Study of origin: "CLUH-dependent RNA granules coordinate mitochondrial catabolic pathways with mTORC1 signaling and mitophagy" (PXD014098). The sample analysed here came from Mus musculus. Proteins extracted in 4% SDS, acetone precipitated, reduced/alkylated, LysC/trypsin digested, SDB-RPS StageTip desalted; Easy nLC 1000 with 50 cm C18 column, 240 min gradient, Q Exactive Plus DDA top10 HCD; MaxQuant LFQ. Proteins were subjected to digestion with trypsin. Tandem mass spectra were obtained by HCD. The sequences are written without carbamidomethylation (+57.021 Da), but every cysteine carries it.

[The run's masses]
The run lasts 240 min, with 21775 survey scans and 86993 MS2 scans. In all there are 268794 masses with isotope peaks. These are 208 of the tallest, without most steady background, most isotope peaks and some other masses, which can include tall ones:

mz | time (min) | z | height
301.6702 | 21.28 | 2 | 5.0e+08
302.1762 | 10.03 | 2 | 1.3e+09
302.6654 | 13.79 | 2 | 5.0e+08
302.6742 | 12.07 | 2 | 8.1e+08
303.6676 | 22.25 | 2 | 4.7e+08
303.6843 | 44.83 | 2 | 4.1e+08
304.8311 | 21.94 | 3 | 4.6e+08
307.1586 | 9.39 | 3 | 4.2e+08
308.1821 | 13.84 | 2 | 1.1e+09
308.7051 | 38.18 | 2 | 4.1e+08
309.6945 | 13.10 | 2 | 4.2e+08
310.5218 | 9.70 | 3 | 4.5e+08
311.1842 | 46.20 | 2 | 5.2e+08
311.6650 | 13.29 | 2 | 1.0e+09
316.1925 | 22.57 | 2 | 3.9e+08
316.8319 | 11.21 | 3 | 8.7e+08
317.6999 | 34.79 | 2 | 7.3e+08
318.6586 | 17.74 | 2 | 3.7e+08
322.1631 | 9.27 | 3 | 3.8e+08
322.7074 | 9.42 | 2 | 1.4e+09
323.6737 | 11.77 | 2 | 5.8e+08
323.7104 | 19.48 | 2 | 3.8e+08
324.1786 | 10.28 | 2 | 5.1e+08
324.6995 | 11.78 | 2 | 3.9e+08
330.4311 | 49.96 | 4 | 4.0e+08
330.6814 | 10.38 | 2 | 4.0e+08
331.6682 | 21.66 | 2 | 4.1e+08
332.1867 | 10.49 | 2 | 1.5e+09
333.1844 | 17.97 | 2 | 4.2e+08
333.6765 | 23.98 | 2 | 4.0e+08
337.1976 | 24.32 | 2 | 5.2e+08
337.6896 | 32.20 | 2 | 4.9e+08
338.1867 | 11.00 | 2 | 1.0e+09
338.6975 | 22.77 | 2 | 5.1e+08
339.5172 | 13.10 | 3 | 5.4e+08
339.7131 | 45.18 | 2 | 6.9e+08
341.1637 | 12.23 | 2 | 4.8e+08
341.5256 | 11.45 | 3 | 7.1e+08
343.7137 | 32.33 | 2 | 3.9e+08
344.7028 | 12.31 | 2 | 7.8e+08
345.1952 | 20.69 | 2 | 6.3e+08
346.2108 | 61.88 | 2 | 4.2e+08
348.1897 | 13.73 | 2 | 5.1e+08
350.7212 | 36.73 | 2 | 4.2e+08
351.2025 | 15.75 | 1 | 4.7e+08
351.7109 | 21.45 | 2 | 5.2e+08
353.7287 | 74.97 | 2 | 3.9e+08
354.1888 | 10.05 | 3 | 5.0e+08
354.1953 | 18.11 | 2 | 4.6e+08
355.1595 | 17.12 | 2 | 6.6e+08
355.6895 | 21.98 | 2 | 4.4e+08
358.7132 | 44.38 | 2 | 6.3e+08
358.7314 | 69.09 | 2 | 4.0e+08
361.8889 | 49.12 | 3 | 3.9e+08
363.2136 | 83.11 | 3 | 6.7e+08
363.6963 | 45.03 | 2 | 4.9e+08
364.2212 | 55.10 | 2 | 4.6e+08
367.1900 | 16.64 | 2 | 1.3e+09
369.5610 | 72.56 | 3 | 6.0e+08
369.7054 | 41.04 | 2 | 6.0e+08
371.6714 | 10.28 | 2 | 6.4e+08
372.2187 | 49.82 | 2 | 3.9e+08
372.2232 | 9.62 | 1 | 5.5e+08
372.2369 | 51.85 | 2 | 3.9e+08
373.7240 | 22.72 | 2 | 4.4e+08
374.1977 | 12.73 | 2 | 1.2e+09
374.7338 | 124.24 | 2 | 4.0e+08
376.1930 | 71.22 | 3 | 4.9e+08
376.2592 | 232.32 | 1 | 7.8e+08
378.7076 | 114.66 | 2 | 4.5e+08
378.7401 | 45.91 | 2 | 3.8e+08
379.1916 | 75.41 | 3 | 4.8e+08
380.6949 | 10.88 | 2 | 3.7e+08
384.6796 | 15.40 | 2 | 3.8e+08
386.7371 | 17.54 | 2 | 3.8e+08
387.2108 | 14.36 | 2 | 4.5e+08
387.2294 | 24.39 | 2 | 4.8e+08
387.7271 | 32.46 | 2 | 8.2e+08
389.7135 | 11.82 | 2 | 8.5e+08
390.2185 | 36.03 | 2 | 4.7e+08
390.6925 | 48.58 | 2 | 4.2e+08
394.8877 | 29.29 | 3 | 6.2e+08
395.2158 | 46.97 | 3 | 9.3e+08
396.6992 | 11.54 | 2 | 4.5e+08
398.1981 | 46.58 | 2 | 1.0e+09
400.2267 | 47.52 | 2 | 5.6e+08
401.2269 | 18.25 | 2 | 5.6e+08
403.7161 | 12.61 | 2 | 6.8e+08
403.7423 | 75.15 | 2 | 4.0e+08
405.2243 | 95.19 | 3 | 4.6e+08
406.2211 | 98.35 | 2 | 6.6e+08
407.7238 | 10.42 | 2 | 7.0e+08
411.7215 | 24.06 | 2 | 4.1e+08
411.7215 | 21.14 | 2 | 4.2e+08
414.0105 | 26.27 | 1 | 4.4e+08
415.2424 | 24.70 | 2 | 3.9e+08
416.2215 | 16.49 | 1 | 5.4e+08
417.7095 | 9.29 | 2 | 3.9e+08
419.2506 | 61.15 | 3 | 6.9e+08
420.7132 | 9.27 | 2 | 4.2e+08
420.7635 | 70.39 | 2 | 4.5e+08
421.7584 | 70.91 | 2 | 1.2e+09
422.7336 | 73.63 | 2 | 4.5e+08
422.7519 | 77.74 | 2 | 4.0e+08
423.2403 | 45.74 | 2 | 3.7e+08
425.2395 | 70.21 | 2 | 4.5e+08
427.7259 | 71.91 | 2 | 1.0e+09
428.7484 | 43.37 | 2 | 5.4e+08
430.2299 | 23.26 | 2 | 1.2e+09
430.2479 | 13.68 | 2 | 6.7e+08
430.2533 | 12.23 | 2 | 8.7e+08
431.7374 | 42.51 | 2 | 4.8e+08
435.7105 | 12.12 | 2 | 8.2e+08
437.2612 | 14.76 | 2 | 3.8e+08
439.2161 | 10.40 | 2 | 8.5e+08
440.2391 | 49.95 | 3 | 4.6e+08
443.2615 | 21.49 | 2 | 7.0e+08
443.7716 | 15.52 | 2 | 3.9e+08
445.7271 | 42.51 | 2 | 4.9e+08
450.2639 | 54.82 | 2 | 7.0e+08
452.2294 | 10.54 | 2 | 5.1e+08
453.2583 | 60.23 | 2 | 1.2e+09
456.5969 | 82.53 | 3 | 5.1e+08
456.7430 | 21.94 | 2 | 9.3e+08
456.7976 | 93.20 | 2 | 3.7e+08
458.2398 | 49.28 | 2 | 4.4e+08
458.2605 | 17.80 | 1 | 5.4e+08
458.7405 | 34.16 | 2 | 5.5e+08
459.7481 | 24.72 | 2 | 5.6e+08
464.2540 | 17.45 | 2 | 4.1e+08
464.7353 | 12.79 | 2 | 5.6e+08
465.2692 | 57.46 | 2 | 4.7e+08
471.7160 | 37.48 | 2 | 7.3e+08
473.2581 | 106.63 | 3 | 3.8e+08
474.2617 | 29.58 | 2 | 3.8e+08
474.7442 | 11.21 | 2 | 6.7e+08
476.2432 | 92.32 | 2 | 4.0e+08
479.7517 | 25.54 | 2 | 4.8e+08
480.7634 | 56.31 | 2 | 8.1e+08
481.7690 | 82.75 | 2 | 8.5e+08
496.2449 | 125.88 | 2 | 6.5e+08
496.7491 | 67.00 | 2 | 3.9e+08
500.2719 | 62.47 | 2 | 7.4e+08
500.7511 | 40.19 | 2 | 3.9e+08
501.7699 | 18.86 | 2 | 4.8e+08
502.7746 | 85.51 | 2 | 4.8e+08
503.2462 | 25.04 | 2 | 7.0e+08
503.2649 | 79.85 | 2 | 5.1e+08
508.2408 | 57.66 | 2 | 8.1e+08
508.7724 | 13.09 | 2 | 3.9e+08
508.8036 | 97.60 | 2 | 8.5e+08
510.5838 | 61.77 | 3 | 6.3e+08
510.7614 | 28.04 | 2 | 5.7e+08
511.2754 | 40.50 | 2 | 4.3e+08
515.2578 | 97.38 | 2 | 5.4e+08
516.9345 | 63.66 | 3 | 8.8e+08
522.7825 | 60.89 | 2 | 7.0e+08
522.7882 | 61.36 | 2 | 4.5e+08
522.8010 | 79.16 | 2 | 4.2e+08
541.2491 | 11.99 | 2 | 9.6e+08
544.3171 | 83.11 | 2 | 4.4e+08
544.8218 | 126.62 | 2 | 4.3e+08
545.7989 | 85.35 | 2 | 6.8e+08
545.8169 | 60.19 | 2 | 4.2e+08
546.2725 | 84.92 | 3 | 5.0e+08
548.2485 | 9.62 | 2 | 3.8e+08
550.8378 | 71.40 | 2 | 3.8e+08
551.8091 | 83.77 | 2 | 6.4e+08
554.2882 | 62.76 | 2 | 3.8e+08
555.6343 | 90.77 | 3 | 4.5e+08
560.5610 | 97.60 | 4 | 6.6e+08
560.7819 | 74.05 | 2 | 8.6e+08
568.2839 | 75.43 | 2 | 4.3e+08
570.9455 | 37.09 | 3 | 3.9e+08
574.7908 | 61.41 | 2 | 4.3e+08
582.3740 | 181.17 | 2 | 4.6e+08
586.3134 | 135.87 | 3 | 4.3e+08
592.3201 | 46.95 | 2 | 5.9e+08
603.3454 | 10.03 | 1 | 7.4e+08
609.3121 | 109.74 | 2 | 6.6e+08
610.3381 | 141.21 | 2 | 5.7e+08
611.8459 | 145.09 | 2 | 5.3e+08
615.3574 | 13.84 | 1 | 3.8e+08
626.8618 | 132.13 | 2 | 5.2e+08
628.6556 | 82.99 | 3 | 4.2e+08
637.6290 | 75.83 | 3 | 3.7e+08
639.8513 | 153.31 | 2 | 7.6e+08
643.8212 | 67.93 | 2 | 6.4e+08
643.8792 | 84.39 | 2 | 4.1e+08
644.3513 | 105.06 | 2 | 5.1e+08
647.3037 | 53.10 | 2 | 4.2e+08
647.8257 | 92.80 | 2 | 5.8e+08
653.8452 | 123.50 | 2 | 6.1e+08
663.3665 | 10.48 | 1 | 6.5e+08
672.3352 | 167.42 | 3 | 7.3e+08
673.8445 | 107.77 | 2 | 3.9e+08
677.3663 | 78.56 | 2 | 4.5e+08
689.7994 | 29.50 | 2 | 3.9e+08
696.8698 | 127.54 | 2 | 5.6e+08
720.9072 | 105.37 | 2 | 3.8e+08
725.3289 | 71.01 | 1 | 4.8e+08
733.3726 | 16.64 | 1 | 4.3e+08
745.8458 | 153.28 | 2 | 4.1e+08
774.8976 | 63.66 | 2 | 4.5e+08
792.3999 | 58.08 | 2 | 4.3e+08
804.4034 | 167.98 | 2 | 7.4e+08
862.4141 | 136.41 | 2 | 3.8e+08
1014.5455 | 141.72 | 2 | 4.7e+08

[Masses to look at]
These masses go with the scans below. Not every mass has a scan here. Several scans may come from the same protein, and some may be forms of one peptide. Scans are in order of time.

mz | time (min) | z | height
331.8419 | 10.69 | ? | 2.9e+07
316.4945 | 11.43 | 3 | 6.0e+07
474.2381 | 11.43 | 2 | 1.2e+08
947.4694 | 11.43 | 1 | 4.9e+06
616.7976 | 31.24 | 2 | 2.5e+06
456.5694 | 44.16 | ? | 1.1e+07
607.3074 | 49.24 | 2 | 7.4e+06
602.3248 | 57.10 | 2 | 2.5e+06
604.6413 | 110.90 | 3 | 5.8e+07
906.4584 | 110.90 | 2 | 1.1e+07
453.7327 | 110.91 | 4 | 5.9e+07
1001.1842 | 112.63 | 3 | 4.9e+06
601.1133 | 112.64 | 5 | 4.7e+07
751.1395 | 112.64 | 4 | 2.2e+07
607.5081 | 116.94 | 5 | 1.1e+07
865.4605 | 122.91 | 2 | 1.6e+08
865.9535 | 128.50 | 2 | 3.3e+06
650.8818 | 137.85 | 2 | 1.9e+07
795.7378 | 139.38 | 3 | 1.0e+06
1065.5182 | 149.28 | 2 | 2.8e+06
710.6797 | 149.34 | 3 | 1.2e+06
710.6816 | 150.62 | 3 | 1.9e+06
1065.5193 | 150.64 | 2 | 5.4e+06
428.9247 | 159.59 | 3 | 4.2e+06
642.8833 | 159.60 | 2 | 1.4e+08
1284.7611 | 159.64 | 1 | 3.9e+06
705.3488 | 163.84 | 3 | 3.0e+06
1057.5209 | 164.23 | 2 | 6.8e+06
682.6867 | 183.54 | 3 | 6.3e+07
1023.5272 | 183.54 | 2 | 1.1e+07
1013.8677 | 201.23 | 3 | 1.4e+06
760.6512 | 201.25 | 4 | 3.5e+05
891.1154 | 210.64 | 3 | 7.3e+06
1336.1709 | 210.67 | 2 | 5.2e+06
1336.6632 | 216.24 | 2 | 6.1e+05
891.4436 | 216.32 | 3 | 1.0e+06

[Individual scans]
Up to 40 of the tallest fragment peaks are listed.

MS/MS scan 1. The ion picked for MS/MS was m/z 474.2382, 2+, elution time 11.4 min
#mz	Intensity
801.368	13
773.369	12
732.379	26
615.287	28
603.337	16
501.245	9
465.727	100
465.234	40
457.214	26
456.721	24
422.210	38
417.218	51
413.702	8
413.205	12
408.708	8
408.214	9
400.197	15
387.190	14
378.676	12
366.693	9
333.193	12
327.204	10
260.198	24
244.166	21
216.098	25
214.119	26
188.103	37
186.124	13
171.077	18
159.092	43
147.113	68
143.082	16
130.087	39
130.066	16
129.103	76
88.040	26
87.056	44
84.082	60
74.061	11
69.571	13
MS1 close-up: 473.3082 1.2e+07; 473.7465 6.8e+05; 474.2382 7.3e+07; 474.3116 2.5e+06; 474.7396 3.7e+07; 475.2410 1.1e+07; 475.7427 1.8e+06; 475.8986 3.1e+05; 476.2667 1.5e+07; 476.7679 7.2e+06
Call: NTERNWK, probability 99%
Protein: Bifunctional epoxide hydrolase 2 (Ephx2, P34914)
Fragment annotation: 147.113 [y(1)], 333.193 [y(2)], 603.337 [y(4)], 732.379 [y(5)], 366.693 [y(5)++], 417.218 [y(6)++], 216.098 [b(2)], 501.245 [b(4)], 615.287 [b(5)], 801.368 [b(6)], 129.103 [y(1)-H2O], 130.087 [y(1)-NH3], 408.214 [y(6)-H2O++], 408.708 [y(6)-NH3++], 87.056 [a(1)], 188.103 [a(2)], 773.369 [a(6)], 465.234 [p-H2O++], 465.727 [p-NH3++], 400.197 [internal ERN], 74.061 [immonium T], 84.082 [immonium K-NH3], 159.092 [immonium W]

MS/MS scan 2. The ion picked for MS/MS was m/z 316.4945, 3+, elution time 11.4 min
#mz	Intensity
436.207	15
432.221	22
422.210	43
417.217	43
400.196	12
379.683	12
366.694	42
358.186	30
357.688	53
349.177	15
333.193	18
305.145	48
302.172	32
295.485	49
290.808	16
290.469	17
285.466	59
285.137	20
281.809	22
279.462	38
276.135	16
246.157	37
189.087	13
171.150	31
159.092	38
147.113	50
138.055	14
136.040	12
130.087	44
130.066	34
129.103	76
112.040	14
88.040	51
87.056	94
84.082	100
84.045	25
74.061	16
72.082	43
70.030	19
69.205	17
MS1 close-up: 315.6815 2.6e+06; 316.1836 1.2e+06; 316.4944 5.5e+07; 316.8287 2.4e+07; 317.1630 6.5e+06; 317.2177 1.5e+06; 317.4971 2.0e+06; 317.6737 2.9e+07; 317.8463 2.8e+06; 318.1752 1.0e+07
The same neutral mass as scan 1, in a different charge state and at about the same time. Recurring here: that scan's y(1), y(2), y(5)++ and y(6)++.
Call: NTERNWK, probability 99%
Protein: Bifunctional epoxide hydrolase 2 (Ephx2, P34914)
Fragment annotation: 147.113 [y(1)], 74.061 [y(1)++], 333.193 [y(2)], 302.172 [y(4)++], 366.694 [y(5)++], 417.217 [y(6)++], 129.103 [y(1)-H2O], 130.087 [y(1)-NH3], 357.688 [y(5)-H2O++], 87.056 [a(1)], 400.196 [internal ERN], 84.045 [immonium E-H2O], 84.082 [immonium K-NH3], 159.092 [immonium W]

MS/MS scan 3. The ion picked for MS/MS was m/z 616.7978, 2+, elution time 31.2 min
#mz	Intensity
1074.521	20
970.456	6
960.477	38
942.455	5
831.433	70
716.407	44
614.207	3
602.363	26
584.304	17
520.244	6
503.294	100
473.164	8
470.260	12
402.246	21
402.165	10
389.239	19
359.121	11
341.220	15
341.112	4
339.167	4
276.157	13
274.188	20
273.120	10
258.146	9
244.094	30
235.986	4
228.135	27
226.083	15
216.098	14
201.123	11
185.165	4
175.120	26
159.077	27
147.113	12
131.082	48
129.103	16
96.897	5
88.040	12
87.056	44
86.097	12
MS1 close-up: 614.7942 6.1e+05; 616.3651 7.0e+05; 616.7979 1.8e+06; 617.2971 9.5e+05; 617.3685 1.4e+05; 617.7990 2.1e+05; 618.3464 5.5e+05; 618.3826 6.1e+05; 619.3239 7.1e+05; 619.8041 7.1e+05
Call: SANFMEHIQR, probability 30%; else none of these, probability 70%
Protein: E3 ubiquitin-protein ligase RNF114 (Rnf114, Q9ET26), if the peptide is right
Fragment annotation: 175.120 [y(1)], 960.477 [y(7)], 1074.521 [y(8)], 159.077 [b(2)], 273.120 [b(3)], 131.082 [a(2)], 86.097 [immonium L/I], 87.056 [immonium N]

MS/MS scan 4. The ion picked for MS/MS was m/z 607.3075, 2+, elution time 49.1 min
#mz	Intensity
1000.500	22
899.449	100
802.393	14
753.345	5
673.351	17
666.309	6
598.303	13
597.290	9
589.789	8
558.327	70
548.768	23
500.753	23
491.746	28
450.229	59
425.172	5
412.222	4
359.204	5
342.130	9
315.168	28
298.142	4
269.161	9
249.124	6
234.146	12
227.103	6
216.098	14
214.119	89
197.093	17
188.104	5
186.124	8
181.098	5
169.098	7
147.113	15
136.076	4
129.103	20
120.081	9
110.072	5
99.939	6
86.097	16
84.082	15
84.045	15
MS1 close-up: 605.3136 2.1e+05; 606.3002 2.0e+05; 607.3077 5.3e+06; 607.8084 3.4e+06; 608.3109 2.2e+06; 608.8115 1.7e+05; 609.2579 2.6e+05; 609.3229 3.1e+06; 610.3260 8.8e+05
Call: VNTPEDPNLSK, probability 99%
Protein: Bifunctional epoxide hydrolase 2 (Ephx2, P34914)
Fragment annotation: 147.113 [y(1)], 234.146 [y(2)], 558.327 [y(5)], 673.351 [y(6)], 802.393 [y(7)], 899.449 [y(8)], 450.229 [y(8)++], 1000.500 [y(9)], 500.753 [y(9)++], 214.119 [b(2)], 315.168 [b(3)], 412.222 [b(4)], 753.345 [b(7)], 129.103 [y(1)-H2O], 491.746 [y(9)-H2O++], 548.768 [y(10)-H2O++], 197.093 [b(2)-NH3], 298.142 [b(3)-NH3], 186.124 [a(2)], 598.303 [p-H2O++], 188.104 [internal NT-CO], 216.098 [internal NT], 227.103 [internal PE], 342.130 [internal PED], 666.309 [internal PEDPNL], 84.045 [immonium E-H2O], 84.082 [immonium K-NH3], 86.097 [immonium L/I]

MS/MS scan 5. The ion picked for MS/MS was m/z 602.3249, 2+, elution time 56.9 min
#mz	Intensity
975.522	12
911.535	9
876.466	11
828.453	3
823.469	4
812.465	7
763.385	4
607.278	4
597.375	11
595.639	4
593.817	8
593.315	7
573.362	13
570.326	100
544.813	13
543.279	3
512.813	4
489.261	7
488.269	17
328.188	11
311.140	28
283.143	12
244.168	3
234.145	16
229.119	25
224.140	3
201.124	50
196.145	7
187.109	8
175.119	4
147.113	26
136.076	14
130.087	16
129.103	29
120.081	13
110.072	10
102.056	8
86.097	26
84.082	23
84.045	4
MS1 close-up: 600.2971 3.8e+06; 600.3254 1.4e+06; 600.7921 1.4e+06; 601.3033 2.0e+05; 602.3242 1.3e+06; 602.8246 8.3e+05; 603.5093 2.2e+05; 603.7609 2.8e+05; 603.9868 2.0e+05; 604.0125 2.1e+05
Call: DIVLRPEM(+15.99)SK, probability 99%
Protein: Bifunctional epoxide hydrolase 2 (Ephx2, P34914)
Fragment annotation: 147.113 [y(1)], 234.145 [y(2)], 607.278 [y(5)], 763.385 [y(6)], 876.466 [y(7)], 488.269 [y(8)++], 544.813 [y(9)++], 229.119 [b(2)], 328.188 [b(3)], 597.375 [b(5)], 823.469 [b(7)], 129.103 [y(1)-H2O], 130.087 [y(1)-NH3], 543.279 [y(5)-CH4SO], 812.465 [y(7)-CH4SO], 911.535 [y(8)-CH4SO], 512.813 [y(9)-CH4SO++], 201.124 [a(2)], 570.326 [p-CH4SO++], 593.315 [p-H2O++], 593.817 [p-NH3++], 84.045 [immonium E-H2O], 84.082 [immonium K-NH3], 86.097 [immonium L/I], 102.056 [immonium E]

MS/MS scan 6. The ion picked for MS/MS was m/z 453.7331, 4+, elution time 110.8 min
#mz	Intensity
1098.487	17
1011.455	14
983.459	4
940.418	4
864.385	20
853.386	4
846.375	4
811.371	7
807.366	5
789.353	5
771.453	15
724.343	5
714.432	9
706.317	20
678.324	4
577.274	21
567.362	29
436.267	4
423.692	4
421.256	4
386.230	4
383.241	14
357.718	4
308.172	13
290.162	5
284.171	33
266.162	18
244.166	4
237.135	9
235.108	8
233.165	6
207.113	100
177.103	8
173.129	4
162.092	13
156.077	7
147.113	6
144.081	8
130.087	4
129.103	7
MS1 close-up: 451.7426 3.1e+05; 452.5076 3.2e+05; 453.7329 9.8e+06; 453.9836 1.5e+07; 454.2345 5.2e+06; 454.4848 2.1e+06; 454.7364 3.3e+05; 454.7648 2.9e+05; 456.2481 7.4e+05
Call: SFFRASDETGFIAVHK, probability 99%
Protein: Bifunctional epoxide hydrolase 2 (Ephx2, P34914)
Fragment annotation: 147.113 [y(1)], 284.171 [y(2)], 383.241 [y(3)], 567.362 [y(5)], 714.432 [y(6)], 357.718 [y(6)++], 771.453 [y(7)], 386.230 [y(7)++], 235.108 [b(2)], 811.371 [b(7)], 940.418 [b(8)], 1098.487 [b(10)], 129.103 [y(1)-H2O], 130.087 [y(1)-NH3], 266.162 [y(2)-H2O], 436.267 [y(4)-H2O], 207.113 [a(2)], 237.135 [internal VH], 308.172 [internal AVH], 421.256 [internal IAVH]

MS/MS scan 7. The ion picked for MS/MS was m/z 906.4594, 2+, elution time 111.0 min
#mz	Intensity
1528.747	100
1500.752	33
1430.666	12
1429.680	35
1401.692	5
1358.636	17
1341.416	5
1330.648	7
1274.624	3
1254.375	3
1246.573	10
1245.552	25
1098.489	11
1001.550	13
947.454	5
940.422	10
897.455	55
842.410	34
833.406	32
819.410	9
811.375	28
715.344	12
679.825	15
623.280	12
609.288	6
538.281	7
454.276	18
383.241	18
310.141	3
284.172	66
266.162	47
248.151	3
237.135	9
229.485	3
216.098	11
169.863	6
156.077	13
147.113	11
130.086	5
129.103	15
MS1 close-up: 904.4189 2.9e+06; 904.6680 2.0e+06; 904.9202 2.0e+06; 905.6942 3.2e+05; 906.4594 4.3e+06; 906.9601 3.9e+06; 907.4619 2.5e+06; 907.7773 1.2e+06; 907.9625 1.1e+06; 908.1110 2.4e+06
Same neutral mass as scan 6, at another charge and at about the same time. Recurring here: scan 6's b(7), b(8), b(10), y(1), y(2) and y(3).
Call: SFFRASDETGFIAVHK, probability 99%
Protein: Bifunctional epoxide hydrolase 2 (Ephx2, P34914)
Fragment annotation: 147.113 [y(1)], 284.172 [y(2)], 383.241 [y(3)], 454.276 [y(4)], 1001.550 [y(9)], 538.281 [b(4)], 811.375 [b(7)], 940.422 [b(8)], 1098.489 [b(10)], 1245.552 [b(11)], 623.280 [b(11)++], 1358.636 [b(12)], 679.825 [b(12)++], 1429.680 [b(13)], 715.344 [b(13)++], 1528.747 [b(14)], 833.406 [b(15)++], 129.103 [y(1)-H2O], 130.086 [y(1)-NH3], 266.162 [y(2)-H2O], 1330.648 [a(12)], 1401.692 [a(13)], 1500.752 [a(14)], 897.455 [p-H2O++], 237.135 [internal VH]

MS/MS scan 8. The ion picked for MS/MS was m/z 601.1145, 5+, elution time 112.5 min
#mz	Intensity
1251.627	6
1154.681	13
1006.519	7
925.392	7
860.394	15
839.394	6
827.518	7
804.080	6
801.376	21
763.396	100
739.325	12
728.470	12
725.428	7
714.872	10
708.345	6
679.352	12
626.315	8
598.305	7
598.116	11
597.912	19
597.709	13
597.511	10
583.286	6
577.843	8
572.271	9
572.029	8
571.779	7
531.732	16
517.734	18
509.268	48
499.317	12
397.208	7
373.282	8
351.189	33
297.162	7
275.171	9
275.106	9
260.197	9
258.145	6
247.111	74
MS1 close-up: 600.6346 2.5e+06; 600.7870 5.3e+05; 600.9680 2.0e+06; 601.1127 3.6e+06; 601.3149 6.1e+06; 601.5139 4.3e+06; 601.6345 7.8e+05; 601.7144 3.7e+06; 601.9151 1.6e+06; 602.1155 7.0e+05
Call: RGHIEDCGHWTQIEKPTEVNQILIK, probability 99%
Protein: Bifunctional epoxide hydrolase 2 (Ephx2, P34914)
Fragment annotation: 260.197 [y(2)], 373.282 [y(3)], 728.470 [y(6)], 1154.681 [y(10)], 577.843 [y(10)++], 351.189 [b(3)], 297.162 [b(5)++], 708.345 [b(6)], 925.392 [b(8)], 531.732 [b(9)++], 739.325 [b(12)++], 860.394 [b(14)++], 839.394 [b(21)+++], 597.511 [p-H2O^5], 597.709 [p-NH3^5], 597.912 [p-NH3^5 isotope], 598.116 [p-NH3^5 2nd isotope]

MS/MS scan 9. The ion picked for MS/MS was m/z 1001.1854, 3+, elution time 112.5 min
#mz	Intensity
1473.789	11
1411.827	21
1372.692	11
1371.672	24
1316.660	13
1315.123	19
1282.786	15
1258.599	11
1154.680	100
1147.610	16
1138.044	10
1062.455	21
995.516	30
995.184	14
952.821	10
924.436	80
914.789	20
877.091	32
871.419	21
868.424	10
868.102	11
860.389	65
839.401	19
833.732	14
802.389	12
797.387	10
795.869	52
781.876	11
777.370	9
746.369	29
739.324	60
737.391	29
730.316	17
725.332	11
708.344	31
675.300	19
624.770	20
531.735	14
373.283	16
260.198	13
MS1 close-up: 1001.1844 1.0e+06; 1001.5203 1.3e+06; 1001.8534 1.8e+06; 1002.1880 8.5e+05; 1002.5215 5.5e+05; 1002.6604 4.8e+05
The same neutral mass as scan 8, in a different charge state and at about the same time. Shared peaks include scan 8's b(6), b(9)++, b(12)++, b(14)++, y(2), y(3) and y(10).
Call: RGHIEDCGHWTQIEKPTEVNQILIK, probability 90%
Protein: Bifunctional epoxide hydrolase 2 (Ephx2, P34914)
Fragment annotation: 260.198 [y(2)], 373.283 [y(3)], 1154.680 [y(10)], 1282.786 [y(11)], 1411.827 [y(12)], 1147.610 [y(19)++], 708.344 [b(6)], 1062.455 [b(9)], 531.735 [b(9)++], 624.770 [b(10)++], 675.300 [b(11)++], 739.324 [b(12)++], 795.869 [b(13)++], 860.389 [b(14)++], 924.436 [b(15)++], 1258.599 [b(21)++], 1315.123 [b(22)++], 1371.672 [b(23)++], 730.316 [b(12)-H2O++], 995.184 [p-H2O+++], 995.516 [p-NH3+++]

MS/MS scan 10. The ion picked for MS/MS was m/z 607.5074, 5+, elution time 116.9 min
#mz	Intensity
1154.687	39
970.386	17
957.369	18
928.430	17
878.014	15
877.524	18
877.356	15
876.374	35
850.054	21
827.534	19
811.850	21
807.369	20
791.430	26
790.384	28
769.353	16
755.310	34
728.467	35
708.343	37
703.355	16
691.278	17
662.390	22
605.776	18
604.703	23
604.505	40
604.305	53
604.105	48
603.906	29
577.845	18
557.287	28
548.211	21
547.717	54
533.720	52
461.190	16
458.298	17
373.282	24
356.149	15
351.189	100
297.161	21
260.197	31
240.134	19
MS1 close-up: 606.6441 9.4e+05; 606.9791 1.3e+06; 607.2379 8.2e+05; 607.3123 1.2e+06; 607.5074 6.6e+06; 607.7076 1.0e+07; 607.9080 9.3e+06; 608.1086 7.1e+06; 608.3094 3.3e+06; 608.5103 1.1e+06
Call: no reliable match

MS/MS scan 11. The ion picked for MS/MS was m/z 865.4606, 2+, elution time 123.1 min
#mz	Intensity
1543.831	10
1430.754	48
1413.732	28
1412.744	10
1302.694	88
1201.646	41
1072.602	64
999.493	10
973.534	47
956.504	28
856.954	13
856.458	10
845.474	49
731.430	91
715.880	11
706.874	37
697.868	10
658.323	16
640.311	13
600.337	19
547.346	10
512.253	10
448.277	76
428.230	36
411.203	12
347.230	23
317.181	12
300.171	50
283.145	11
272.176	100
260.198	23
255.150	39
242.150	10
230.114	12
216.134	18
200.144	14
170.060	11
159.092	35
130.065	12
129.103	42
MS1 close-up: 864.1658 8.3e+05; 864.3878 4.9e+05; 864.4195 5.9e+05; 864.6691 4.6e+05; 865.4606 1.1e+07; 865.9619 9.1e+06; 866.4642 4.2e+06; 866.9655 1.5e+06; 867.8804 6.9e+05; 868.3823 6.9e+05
Call: WLQTEVQNPSVTSKI, probability 99%
Protein: Bifunctional epoxide hydrolase 2 (Ephx2, P34914)
Fragment annotation: 260.198 [y(2)], 347.230 [y(3)], 448.277 [y(4)], 547.346 [y(5)], 731.430 [y(7)], 845.474 [y(8)], 973.534 [y(9)], 1072.602 [y(10)], 1201.646 [y(11)], 1302.694 [y(12)], 1430.754 [y(13)], 715.880 [y(13)++], 1543.831 [y(14)], 300.171 [b(2)], 428.230 [b(3)], 658.323 [b(5)], 999.493 [b(8)], 956.504 [y(9)-NH3], 1412.744 [y(13)-H2O], 1413.732 [y(13)-NH3], 706.874 [y(13)-H2O++], 411.203 [b(3)-NH3], 512.253 [b(4)-NH3], 640.311 [b(5)-H2O], 272.176 [a(2)], 856.458 [p-H2O++], 856.954 [p-NH3++], 216.134 [internal SK], 230.114 [internal QT], 242.150 [internal LQ], 317.181 [internal TSK], 600.337 [internal PSVTSK], 159.092 [immonium W]

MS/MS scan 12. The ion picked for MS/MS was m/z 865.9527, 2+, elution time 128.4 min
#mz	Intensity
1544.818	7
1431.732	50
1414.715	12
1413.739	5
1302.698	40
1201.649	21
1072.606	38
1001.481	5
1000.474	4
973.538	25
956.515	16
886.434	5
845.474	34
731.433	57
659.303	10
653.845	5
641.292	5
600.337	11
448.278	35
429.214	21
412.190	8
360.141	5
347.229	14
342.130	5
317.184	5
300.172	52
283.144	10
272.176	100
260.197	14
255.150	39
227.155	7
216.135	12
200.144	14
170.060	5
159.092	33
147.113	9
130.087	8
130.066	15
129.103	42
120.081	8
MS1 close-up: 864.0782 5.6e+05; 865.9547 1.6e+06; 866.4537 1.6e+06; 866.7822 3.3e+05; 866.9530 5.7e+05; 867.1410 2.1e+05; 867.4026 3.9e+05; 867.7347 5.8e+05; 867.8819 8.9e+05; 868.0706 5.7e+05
Compared with scan 11, the neutral mass is about 0.98 Da heavier. Recurring here: scan 11's y(3), y(4), y(7), y(8), y(9), y(10), y(11) and y(12). Moved by the same mass: that scan's b(3) to 429.214, b(5) to 659.303, b(8) to 1000.474, y(13) to 1431.732, y(14) to 1544.818.
Call: WLQ(+0.98)TEVQNPSVTSKI, probability 99%
Protein: Bifunctional epoxide hydrolase 2 (Ephx2, P34914)
Fragment annotation: 260.197 [y(2)], 347.229 [y(3)], 448.278 [y(4)], 731.433 [y(7)], 845.474 [y(8)], 973.538 [y(9)], 1072.606 [y(10)], 1201.649 [y(11)], 1302.698 [y(12)], 1431.732 [y(13)], 1544.818 [y(14)], 300.172 [b(2)], 429.214 [b(3)], 659.303 [b(5)], 886.434 [b(7)], 1000.474 [b(8)], 956.515 [y(9)-NH3], 1413.739 [y(13)-H2O], 1414.715 [y(13)-NH3], 412.190 [b(3)-NH3], 641.292 [b(5)-H2O], 272.176 [a(2)], 216.135 [internal SK], 317.184 [internal TSK], 342.130 [internal Q(+0.98)TE-H2O], 360.141 [internal Q(+0.98)TE], 600.337 [internal PSVTSK], 159.092 [immonium W], 1001.481 [b(8) isotope]

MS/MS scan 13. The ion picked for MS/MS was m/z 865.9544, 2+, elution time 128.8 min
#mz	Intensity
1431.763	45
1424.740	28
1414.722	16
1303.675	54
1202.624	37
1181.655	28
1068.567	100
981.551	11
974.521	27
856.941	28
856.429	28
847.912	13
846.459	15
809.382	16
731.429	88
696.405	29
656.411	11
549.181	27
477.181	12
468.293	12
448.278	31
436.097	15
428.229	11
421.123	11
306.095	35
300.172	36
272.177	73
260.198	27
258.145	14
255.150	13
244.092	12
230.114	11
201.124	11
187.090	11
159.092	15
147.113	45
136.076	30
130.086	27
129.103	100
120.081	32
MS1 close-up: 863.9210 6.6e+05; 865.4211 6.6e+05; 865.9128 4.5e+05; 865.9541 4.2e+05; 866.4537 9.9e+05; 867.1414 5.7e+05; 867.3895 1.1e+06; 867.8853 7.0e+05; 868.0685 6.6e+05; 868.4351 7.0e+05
The same precursor as scan 12 and at about the same time. A modification may sit on another residue here, which would move the fragments between the two sites. The peaks in common include that scan's b(2), y(2), y(4) and y(7).
Call: WLQTEVQN(+0.98)PSVTSKI, probability 95%
Protein: Bifunctional epoxide hydrolase 2 (Ephx2, P34914)
Fragment annotation: 260.198 [y(2)], 448.278 [y(4)], 731.429 [y(7)], 846.459 [y(8)], 974.521 [y(9)], 1202.624 [y(11)], 1303.675 [y(12)], 300.172 [b(2)], 428.229 [b(3)], 1414.722 [y(13)-NH3], 272.177 [a(2)], 856.941 [p-H2O++], 159.092 [immonium W]

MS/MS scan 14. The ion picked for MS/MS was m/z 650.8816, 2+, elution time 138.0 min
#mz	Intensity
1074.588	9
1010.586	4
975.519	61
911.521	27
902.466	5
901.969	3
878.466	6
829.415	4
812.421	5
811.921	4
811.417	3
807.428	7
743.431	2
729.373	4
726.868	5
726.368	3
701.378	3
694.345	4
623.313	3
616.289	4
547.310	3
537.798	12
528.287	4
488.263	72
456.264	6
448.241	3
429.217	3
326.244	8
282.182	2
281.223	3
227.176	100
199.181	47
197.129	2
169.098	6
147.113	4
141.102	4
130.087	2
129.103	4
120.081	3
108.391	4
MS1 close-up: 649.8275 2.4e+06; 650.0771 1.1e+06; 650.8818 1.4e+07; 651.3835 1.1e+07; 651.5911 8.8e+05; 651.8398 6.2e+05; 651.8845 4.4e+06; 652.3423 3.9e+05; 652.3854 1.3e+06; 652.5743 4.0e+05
Call: ILVPALM(+15.99)VTAEK, probability 99%
Protein: Bifunctional epoxide hydrolase 2 (Ephx2, P34914)
Fragment annotation: 147.113 [y(1)], 448.241 [y(4)], 547.310 [y(5)], 694.345 [y(6)], 807.428 [y(7)], 878.466 [y(8)], 975.519 [y(9)], 488.263 [y(9)++], 1074.588 [y(10)], 537.798 [y(10)++], 227.176 [b(2)], 326.244 [b(3)], 129.103 [y(1)-H2O], 130.087 [y(1)-NH3], 743.431 [y(7)-CH4SO], 911.521 [y(9)-CH4SO], 456.264 [y(9)-CH4SO++], 1010.586 [y(10)-CH4SO], 199.181 [a(2)], 141.102 [internal PA-CO], 169.098 [internal PA], 197.129 [internal VP], 282.182 [internal PAL], 429.217 [internal PALM(+15.99)], 528.287 [internal PALM(+15.99)V]

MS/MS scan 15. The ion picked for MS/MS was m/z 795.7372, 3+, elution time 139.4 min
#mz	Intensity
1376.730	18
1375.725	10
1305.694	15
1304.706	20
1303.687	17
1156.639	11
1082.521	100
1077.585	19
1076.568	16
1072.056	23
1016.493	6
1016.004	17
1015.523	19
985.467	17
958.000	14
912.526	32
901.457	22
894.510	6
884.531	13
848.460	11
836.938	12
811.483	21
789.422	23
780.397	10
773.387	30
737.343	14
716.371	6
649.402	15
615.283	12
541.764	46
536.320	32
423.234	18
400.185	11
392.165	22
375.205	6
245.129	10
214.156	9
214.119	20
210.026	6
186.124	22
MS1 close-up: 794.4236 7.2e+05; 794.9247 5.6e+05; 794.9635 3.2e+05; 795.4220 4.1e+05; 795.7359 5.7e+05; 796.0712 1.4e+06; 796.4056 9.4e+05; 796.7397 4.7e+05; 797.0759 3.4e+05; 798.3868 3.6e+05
Call: VRAVASLNTPFM(+15.99)PPDPDVSPMK, probability 90%
Protein: Bifunctional epoxide hydrolase 2 (Ephx2, P34914)
Fragment annotation: 375.205 [y(3)], 773.387 [y(7)], 985.467 [y(9)], 1082.521 [y(10)], 541.764 [y(10)++], 615.283 [y(11)++], 737.343 [y(13)++], 811.483 [b(8)], 912.526 [b(9)], 1156.639 [b(11)], 1303.687 [b(12)], 894.510 [b(9)-H2O], 884.531 [a(9)], 245.129 [internal PF], 392.165 [internal PFM(+15.99)]

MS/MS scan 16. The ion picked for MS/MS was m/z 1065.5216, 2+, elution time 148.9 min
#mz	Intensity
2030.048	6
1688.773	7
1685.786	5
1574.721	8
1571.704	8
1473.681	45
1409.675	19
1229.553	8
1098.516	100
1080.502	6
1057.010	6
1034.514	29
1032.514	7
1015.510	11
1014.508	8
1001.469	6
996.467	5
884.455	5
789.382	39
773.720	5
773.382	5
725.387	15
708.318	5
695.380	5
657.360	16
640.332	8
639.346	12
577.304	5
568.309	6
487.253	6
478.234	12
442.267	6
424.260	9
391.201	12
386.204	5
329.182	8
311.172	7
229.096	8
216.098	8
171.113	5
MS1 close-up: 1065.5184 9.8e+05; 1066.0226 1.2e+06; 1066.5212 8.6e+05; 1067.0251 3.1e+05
Call: AVASLNTPFMPPDPDVSPM(+15.99)K, probability 99%
Protein: Bifunctional epoxide hydrolase 2 (Ephx2, P34914)
Fragment annotation: 391.201 [y(3)], 478.234 [y(4)], 577.304 [y(5)], 789.382 [y(7)], 1001.469 [y(9)], 1098.516 [y(10)], 1229.553 [y(11)], 1473.681 [y(13)], 1574.721 [y(14)], 1688.773 [y(15)], 171.113 [b(2)], 329.182 [b(4)], 442.267 [b(5)], 657.360 [b(7)], 1032.514 [b(10)], 725.387 [y(7)-CH4SO], 1034.514 [y(10)-CH4SO], 1080.502 [y(10)-H2O], 1409.675 [y(13)-CH4SO], 311.172 [b(4)-H2O], 424.260 [b(5)-H2O], 639.346 [b(7)-H2O], 640.332 [b(7)-NH3], 884.455 [b(9)-NH3], 1014.508 [b(10)-H2O], 1057.010 [p-NH3++], 216.098 [internal NT], 386.204 [internal ASLN]

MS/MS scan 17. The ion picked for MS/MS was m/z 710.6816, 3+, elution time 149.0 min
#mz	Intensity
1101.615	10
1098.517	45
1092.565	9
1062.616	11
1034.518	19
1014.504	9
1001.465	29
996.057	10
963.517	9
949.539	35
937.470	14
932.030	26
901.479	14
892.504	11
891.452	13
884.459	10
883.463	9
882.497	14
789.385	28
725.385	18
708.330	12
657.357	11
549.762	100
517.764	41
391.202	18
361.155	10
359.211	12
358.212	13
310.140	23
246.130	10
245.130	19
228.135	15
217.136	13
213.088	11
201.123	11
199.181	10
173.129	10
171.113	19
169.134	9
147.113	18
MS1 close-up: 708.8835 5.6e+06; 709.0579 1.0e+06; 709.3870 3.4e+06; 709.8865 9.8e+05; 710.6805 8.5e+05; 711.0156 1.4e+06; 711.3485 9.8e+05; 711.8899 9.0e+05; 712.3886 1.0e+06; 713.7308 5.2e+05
The same neutral mass as scan 16, in a different charge state and at about the same time. The peaks in common include that scan's b(2), b(7), y(3), y(7), y(9) and y(10).
Call: AVASLNTPFMPPDPDVSPM(+15.99)K, probability 90%
Protein: Bifunctional epoxide hydrolase 2 (Ephx2, P34914)
Fragment annotation: 147.113 [y(1)], 391.202 [y(3)], 789.385 [y(7)], 1001.465 [y(9)], 1098.517 [y(10)], 549.762 [y(10)++], 171.113 [b(2)], 657.357 [b(7)], 901.479 [b(9)], 725.385 [y(7)-CH4SO], 937.470 [y(9)-CH4SO], 1034.518 [y(10)-CH4SO], 517.764 [y(10)-CH4SO++], 883.463 [b(9)-H2O], 884.459 [b(9)-NH3], 1014.504 [b(10)-H2O], 173.129 [internal SL-CO], 201.123 [internal SL], 213.088 [internal PD], 217.136 [internal PF-CO], 228.135 [internal LN], 245.130 [internal PF], 310.140 [internal PPD]

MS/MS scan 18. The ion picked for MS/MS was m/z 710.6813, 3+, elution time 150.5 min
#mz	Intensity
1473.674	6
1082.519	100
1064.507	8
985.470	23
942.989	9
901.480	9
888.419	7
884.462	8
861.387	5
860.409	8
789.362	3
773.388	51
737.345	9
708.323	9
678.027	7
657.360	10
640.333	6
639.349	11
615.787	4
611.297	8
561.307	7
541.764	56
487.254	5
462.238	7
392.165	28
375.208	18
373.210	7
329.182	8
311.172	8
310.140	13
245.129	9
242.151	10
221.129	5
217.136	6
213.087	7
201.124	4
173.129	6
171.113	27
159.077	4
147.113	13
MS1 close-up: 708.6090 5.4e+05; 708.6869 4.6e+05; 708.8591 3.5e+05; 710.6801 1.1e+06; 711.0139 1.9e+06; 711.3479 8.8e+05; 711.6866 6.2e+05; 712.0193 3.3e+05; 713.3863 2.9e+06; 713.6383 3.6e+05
The same precursor as scan 17. A modification may sit on another residue here, which would move the fragments between the two sites. The peaks in common include scan 17's b(2), b(7), b(9) and y(1).
Call: AVASLNTPFM(+15.99)PPDPDVSPMK, probability 99%
Protein: Bifunctional epoxide hydrolase 2 (Ephx2, P34914)
Fragment annotation: 147.113 [y(1)], 375.208 [y(3)], 462.238 [y(4)], 561.307 [y(5)], 773.388 [y(7)], 888.419 [y(8)], 985.470 [y(9)], 1082.519 [y(10)], 541.764 [y(10)++], 1473.674 [y(13)], 737.345 [y(13)++], 171.113 [b(2)], 242.151 [b(3)], 329.182 [b(4)], 657.360 [b(7)], 901.480 [b(9)], 1064.507 [y(10)-H2O], 311.172 [b(4)-H2O], 639.349 [b(7)-H2O], 640.333 [b(7)-NH3], 884.462 [b(9)-NH3], 159.077 [internal AS], 173.129 [internal SL-CO], 201.124 [internal SL], 213.087 [internal PD], 217.136 [internal PF-CO], 245.129 [internal PF], 310.140 [internal PPD], 392.165 [internal PFM(+15.99)]

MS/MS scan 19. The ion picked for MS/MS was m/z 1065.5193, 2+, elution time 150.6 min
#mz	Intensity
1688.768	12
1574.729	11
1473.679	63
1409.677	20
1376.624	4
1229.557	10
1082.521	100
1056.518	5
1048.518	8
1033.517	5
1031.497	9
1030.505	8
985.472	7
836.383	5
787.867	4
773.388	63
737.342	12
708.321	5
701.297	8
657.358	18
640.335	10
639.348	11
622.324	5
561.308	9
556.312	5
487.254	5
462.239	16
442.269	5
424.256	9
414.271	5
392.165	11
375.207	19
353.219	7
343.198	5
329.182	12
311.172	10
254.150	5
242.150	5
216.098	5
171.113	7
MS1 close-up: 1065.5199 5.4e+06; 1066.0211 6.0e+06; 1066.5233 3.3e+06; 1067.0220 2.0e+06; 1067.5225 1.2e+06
Same neutral mass as scan 18, at another charge and at about the same time. Recurring here: scan 18's y(3), y(4), y(5), y(7), y(9), y(10), y(13) and y(13)++.
Call: AVASLNTPFM(+15.99)PPDPDVSPMK, probability 99%
Protein: Bifunctional epoxide hydrolase 2 (Ephx2, P34914)
Fragment annotation: 375.207 [y(3)], 462.239 [y(4)], 561.308 [y(5)], 773.388 [y(7)], 985.472 [y(9)], 1082.521 [y(10)], 1229.557 [y(11)], 1376.624 [y(12)], 1473.679 [y(13)], 737.342 [y(13)++], 1574.729 [y(14)], 787.867 [y(14)++], 1688.768 [y(15)], 171.113 [b(2)], 242.150 [b(3)], 329.182 [b(4)], 442.269 [b(5)], 556.312 [b(6)], 657.358 [b(7)], 1048.518 [b(10)], 1409.677 [y(13)-CH4SO], 836.383 [y(15)-NH3++], 311.172 [b(4)-H2O], 424.256 [b(5)-H2O], 639.348 [b(7)-H2O], 640.335 [b(7)-NH3], 1030.505 [b(10)-H2O], 1031.497 [b(10)-NH3], 414.271 [a(5)], 1033.517 [p-CH4SO++], 1056.518 [p-H2O++], 216.098 [internal NT], 392.165 [internal PFM(+15.99)], 701.297 [internal PFM(+15.99)PPD]

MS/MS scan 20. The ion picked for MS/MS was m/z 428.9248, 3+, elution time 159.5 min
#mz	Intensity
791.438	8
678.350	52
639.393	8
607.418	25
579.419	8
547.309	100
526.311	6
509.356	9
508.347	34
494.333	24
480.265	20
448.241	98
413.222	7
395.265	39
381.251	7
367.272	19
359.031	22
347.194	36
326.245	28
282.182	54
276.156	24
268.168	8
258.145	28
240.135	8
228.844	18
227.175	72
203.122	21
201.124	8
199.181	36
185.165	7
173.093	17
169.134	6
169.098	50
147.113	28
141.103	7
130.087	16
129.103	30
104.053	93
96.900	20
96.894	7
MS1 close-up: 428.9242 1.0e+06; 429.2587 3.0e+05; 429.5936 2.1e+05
Compared with scan 14, this peptide measures about 16.00 Da lighter. The peaks in common include scan 14's b(2), b(3), y(1), y(4) and y(5). Shifted by that mass, divided by the ion's charge: that scan's y(6) to 678.350, y(7) to 791.438, y(9)++ to 480.265.
Call: ILVPALMVTAEK, probability 99%
Protein: Bifunctional epoxide hydrolase 2 (Ephx2, P34914)
Fragment annotation: 147.113 [y(1)], 276.156 [y(2)], 347.194 [y(3)], 448.241 [y(4)], 547.309 [y(5)], 678.350 [y(6)], 791.438 [y(7)], 480.265 [y(9)++], 227.175 [b(2)], 326.245 [b(3)], 494.333 [b(5)], 607.418 [b(6)], 129.103 [y(1)-H2O], 130.087 [y(1)-NH3], 258.145 [y(2)-H2O], 199.181 [a(2)], 141.103 [internal PA-CO], 169.098 [internal PA], 173.093 [internal TA], 201.124 [internal VT], 268.168 [internal VPA], 282.182 [internal PAL], 381.251 [internal LVPA], 413.222 [internal PALM], 104.053 [immonium M]

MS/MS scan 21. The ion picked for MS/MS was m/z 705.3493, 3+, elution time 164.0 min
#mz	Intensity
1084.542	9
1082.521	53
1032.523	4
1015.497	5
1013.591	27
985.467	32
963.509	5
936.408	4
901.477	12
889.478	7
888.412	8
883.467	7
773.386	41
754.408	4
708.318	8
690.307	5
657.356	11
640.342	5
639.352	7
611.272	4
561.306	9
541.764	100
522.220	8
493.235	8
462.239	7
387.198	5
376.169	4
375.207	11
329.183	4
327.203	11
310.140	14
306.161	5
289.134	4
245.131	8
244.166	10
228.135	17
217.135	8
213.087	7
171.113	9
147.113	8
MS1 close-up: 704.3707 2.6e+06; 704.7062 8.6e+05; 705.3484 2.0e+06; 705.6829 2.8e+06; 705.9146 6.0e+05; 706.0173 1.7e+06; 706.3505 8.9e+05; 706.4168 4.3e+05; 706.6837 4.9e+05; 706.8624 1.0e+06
Against scan 18, this peptide measures about 16.00 Da lighter. The peaks in common include that scan's y(3), y(4), y(5), y(7), y(8), y(9), y(10) and y(10)++.
Call: AVASLNTPFMPPDPDVSPMK, probability 99%
Protein: Bifunctional epoxide hydrolase 2 (Ephx2, P34914)
Fragment annotation: 147.113 [y(1)], 375.207 [y(3)], 462.239 [y(4)], 561.306 [y(5)], 773.386 [y(7)], 387.198 [y(7)++], 888.412 [y(8)], 985.467 [y(9)], 493.235 [y(9)++], 1082.521 [y(10)], 541.764 [y(10)++], 171.113 [b(2)], 329.183 [b(4)], 657.356 [b(7)], 754.408 [b(8)], 901.477 [b(9)], 1032.523 [b(10)], 639.352 [b(7)-H2O], 883.467 [b(9)-H2O], 1015.497 [b(10)-NH3], 213.087 [internal PD], 217.135 [internal PF-CO], 228.135 [internal LN], 245.131 [internal PF], 310.140 [internal PPD], 376.169 [internal PFM], 522.220 [internal PPDPD], 611.272 [internal PDPDVS]

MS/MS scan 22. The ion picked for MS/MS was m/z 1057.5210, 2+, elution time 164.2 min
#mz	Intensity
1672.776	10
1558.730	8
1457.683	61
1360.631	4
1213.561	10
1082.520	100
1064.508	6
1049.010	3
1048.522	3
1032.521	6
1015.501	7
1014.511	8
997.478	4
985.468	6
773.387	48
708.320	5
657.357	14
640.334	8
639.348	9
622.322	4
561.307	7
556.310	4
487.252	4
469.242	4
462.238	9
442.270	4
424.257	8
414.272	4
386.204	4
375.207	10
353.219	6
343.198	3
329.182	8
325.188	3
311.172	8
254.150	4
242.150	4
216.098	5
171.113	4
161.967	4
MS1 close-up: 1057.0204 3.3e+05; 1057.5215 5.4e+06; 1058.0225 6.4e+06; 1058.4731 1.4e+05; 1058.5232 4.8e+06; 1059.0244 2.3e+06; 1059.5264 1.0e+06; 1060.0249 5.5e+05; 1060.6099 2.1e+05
The same neutral mass as scan 21, at another charge and at about the same time. The peaks in common include scan 21's b(7), b(10), y(3), y(4), y(5), y(7), y(9) and y(10).
Call: AVASLNTPFMPPDPDVSPMK, probability 99%
Protein: Bifunctional epoxide hydrolase 2 (Ephx2, P34914)
Fragment annotation: 375.207 [y(3)], 462.238 [y(4)], 561.307 [y(5)], 773.387 [y(7)], 985.468 [y(9)], 1082.520 [y(10)], 1213.561 [y(11)], 1360.631 [y(12)], 1457.683 [y(13)], 1558.730 [y(14)], 1672.776 [y(15)], 171.113 [b(2)], 242.150 [b(3)], 329.182 [b(4)], 442.270 [b(5)], 556.310 [b(6)], 657.357 [b(7)], 1032.521 [b(10)], 1064.508 [y(10)-H2O], 311.172 [b(4)-H2O], 424.257 [b(5)-H2O], 639.348 [b(7)-H2O], 640.334 [b(7)-NH3], 1014.511 [b(10)-H2O], 1015.501 [b(10)-NH3], 414.272 [a(5)], 1048.522 [p-H2O++], 1049.010 [p-NH3++], 216.098 [internal NT], 386.204 [internal ASLN]

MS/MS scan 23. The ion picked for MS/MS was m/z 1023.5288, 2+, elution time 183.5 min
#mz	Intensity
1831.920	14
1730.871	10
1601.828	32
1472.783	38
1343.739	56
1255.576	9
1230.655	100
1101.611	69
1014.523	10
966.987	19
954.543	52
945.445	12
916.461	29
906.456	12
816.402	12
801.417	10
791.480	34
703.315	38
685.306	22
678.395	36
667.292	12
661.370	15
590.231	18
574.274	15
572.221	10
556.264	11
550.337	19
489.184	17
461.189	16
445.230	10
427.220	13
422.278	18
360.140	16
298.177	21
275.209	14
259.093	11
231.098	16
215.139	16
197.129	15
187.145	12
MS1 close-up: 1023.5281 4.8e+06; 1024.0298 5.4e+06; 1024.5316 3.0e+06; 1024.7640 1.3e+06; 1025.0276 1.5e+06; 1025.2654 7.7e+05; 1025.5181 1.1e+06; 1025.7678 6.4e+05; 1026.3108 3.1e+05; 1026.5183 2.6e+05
Call: ITTEEEIEFYIQQFKK, probability 99%
Protein: Bifunctional epoxide hydrolase 2 (Ephx2, P34914)
Fragment annotation: 275.209 [y(2)], 422.278 [y(3)], 550.337 [y(4)], 678.395 [y(5)], 791.480 [y(6)], 954.543 [y(7)], 1101.611 [y(8)], 1230.655 [y(9)], 1343.739 [y(10)], 1472.783 [y(11)], 1601.828 [y(12)], 801.417 [y(12)++], 1730.871 [y(13)], 1831.920 [y(14)], 916.461 [y(14)++], 966.987 [y(15)++], 215.139 [b(2)], 445.230 [b(4)], 574.274 [b(5)], 703.315 [b(6)], 816.402 [b(7)], 945.445 [b(8)], 1255.576 [b(10)], 661.370 [y(5)-NH3], 197.129 [b(2)-H2O], 298.177 [b(3)-H2O], 427.220 [b(4)-H2O], 556.264 [b(5)-H2O], 685.306 [b(6)-H2O], 187.145 [a(2)], 1014.523 [p-H2O++], 231.098 [internal TE], 259.093 [internal EE], 360.140 [internal TEE], 461.189 [internal TTEE], 489.184 [internal TEEE]

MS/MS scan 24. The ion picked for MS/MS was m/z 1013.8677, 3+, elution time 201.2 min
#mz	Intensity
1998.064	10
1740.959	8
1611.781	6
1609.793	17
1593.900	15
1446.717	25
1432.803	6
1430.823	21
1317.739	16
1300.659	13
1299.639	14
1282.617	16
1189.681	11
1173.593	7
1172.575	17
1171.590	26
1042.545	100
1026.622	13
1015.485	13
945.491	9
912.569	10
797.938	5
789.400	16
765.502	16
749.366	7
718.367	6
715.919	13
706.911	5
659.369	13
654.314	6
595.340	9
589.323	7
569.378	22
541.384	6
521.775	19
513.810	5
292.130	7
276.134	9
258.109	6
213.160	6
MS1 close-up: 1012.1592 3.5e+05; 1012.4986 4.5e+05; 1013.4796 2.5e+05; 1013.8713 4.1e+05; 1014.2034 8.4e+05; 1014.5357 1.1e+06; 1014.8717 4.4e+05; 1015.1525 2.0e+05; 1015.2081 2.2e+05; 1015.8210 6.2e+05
Call: VIRSIPVFNYQLYFQEPGVAEAELEK, probability 99%
Protein: Bifunctional epoxide hydrolase 2 (Ephx2, P34914)
Fragment annotation: 589.323 [y(5)], 718.367 [y(6)], 789.400 [y(7)], 945.491 [y(9)], 1042.545 [y(10)], 521.775 [y(10)++], 1171.590 [y(11)], 1299.639 [y(12)], 1446.717 [y(13)], 1609.793 [y(14)], 213.160 [b(2)], 569.378 [b(5)], 765.502 [b(7)], 912.569 [b(8)], 1026.622 [b(9)], 513.810 [b(9)++], 1189.681 [b(10)], 595.340 [b(10)++], 1317.739 [b(11)], 659.369 [b(11)++], 1430.823 [b(12)], 715.919 [b(12)++], 1593.900 [b(13)], 1740.959 [b(14)], 1998.064 [b(16)], 1282.617 [y(12)-NH3], 706.911 [b(12)-H2O++], 541.384 [a(5)], 258.109 [internal QE], 276.134 [internal FQ], 292.130 [internal YQ], 749.366 [internal PVFNYQ]

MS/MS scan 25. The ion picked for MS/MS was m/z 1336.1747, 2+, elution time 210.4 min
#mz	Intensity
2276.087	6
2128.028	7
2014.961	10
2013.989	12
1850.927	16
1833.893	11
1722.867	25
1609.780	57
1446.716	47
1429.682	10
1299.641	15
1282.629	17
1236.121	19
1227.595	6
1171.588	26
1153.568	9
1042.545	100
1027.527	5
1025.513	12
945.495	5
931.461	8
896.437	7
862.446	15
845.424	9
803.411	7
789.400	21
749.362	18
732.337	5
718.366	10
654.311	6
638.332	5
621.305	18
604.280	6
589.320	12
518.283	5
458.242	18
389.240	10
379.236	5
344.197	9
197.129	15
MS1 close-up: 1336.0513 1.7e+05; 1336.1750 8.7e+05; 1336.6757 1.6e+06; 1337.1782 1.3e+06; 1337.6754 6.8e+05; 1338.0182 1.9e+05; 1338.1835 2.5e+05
Relative to scan 24, this peptide measures about 368.25 Da lighter. Shared peaks include that scan's y(6), y(7), y(9), y(10), y(11), y(12), y(13) and y(14).
Call: SIPVFNYQLYFQEPGVAEAELEK, probability 99%
Protein: Bifunctional epoxide hydrolase 2 (Ephx2, P34914)
Fragment annotation: 389.240 [y(3)], 518.283 [y(4)], 589.320 [y(5)], 718.366 [y(6)], 789.400 [y(7)], 945.495 [y(9)], 1042.545 [y(10)], 1171.588 [y(11)], 1299.641 [y(12)], 1446.716 [y(13)], 1609.780 [y(14)], 1722.867 [y(15)], 1850.927 [y(16)], 2013.989 [y(17)], 2128.028 [y(18)], 1236.121 [y(21)++], 1025.513 [y(10)-NH3], 1153.568 [y(11)-H2O], 1282.629 [y(12)-NH3], 1429.682 [y(13)-NH3], 1833.893 [y(16)-NH3], 1227.595 [y(21)-NH3++], 379.236 [b(4)-H2O], 803.411 [b(7)-H2O], 931.461 [b(8)-H2O], 197.129 [internal PV], 344.197 [internal PVF], 458.242 [internal PVFN], 621.305 [internal PVFNY], 749.362 [internal PVFNYQ]

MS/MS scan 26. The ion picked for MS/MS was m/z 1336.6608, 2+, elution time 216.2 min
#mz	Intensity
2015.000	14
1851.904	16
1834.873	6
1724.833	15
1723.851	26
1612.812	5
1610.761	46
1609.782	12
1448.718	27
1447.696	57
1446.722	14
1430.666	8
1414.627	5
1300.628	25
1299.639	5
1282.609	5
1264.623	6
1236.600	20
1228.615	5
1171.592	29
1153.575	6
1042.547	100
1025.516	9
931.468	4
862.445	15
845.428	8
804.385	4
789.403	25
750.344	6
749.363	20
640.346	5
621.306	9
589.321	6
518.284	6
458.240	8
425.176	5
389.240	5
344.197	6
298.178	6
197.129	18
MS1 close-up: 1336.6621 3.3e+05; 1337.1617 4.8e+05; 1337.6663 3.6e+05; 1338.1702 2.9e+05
Against scan 25, the neutral mass is about 0.97 Da heavier. Shared peaks include scan 25's y(3), y(4), y(5), y(7), y(10) and y(11). Moved by the same mass: that scan's y(12) to 1300.628, y(13) to 1447.696, y(14) to 1610.761, y(15) to 1723.851, y(16) to 1851.904.
Call: SIPVFNYQLYFQ(+0.98)EPGVAEAELEK, probability 98%
Protein: Bifunctional epoxide hydrolase 2 (Ephx2, P34914)
Fragment annotation: 389.240 [y(3)], 518.284 [y(4)], 589.321 [y(5)], 789.403 [y(7)], 1042.547 [y(10)], 1171.592 [y(11)], 1300.628 [y(12)], 1447.696 [y(13)], 1610.761 [y(14)], 1723.851 [y(15)], 1851.904 [y(16)], 1236.600 [y(21)++], 298.178 [b(3)], 1025.516 [y(10)-NH3], 1153.575 [y(11)-H2O], 1282.609 [y(12)-H2O], 1430.666 [y(13)-NH3], 1834.873 [y(16)-NH3], 640.346 [b(6)-H2O], 804.385 [b(7)-NH3], 931.468 [b(8)-H2O], 197.129 [internal PV], 344.197 [internal PVF], 458.240 [internal PVFN], 621.306 [internal PVFNY], 749.363 [internal PVFNYQ]

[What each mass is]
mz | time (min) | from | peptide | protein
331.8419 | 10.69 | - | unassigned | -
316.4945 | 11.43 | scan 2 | NTERNWK | Ephx2
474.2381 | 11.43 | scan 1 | NTERNWK | Ephx2
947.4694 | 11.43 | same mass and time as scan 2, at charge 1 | NTERNWK | Ephx2
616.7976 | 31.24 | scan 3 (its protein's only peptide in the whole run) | SANFMEHIQR (only a guess) | Rnf114, if the peptide is right (rests on one peptide)
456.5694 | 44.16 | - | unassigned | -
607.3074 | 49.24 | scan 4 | VNTPEDPNLSK | Ephx2
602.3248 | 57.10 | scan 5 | DIVLRPEM(+15.99)SK | Ephx2
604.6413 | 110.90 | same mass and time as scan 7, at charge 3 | SFFRASDETGFIAVHK | Ephx2
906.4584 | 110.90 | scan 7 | SFFRASDETGFIAVHK | Ephx2
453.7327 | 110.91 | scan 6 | SFFRASDETGFIAVHK | Ephx2
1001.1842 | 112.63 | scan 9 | RGHIEDCGHWTQIEKPTEVNQILIK | Ephx2
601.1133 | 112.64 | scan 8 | RGHIEDCGHWTQIEKPTEVNQILIK | Ephx2
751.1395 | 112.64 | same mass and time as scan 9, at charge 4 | RGHIEDCGHWTQIEKPTEVNQILIK | Ephx2
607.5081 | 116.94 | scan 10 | unassigned | -
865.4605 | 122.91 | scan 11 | WLQTEVQNPSVTSKI | Ephx2
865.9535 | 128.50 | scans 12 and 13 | WLQ(+0.98)TEVQNPSVTSKI | Ephx2
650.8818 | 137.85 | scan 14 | ILVPALM(+15.99)VTAEK | Ephx2
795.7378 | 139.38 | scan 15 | VRAVASLNTPFM(+15.99)PPDPDVSPMK | Ephx2
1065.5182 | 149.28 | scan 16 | AVASLNTPFMPPDPDVSPM(+15.99)K | Ephx2
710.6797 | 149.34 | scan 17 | AVASLNTPFMPPDPDVSPM(+15.99)K | Ephx2
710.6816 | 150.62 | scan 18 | AVASLNTPFM(+15.99)PPDPDVSPMK | Ephx2
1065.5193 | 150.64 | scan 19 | AVASLNTPFM(+15.99)PPDPDVSPMK | Ephx2
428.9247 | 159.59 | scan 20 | ILVPALMVTAEK | Ephx2
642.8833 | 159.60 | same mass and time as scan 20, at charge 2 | ILVPALMVTAEK | Ephx2
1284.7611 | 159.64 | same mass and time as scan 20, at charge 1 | ILVPALMVTAEK | Ephx2
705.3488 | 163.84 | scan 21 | AVASLNTPFMPPDPDVSPMK | Ephx2
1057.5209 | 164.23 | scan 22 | AVASLNTPFMPPDPDVSPMK | Ephx2
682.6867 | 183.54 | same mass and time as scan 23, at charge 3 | ITTEEEIEFYIQQFKK | Ephx2
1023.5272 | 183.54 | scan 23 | ITTEEEIEFYIQQFKK | Ephx2
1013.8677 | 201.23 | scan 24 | VIRSIPVFNYQLYFQEPGVAEAELEK | Ephx2
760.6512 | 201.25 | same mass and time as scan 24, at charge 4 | VIRSIPVFNYQLYFQEPGVAEAELEK | Ephx2
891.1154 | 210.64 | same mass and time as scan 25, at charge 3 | SIPVFNYQLYFQEPGVAEAELEK | Ephx2
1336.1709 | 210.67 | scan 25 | SIPVFNYQLYFQEPGVAEAELEK | Ephx2
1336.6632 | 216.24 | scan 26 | SIPVFNYQLYFQ(+0.98)EPGVAEAELEK | Ephx2
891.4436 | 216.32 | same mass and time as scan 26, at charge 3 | SIPVFNYQLYFQ(+0.98)EPGVAEAELEK | Ephx2

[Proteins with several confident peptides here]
- Scans 1, 2, 4, 5, 6, 7, 8, 9, 11, 12, 13, 14, 15, 16, 17, 18, 19, 20, 21, 22, 23, 24, 25 and 26: 12 peptides of Bifunctional epoxide hydrolase 2 (Ephx2, P34914). These scans cover residues 350-397, 405-420, 429-455, 467-473, 483-504 and 515-554 of its 554 residues.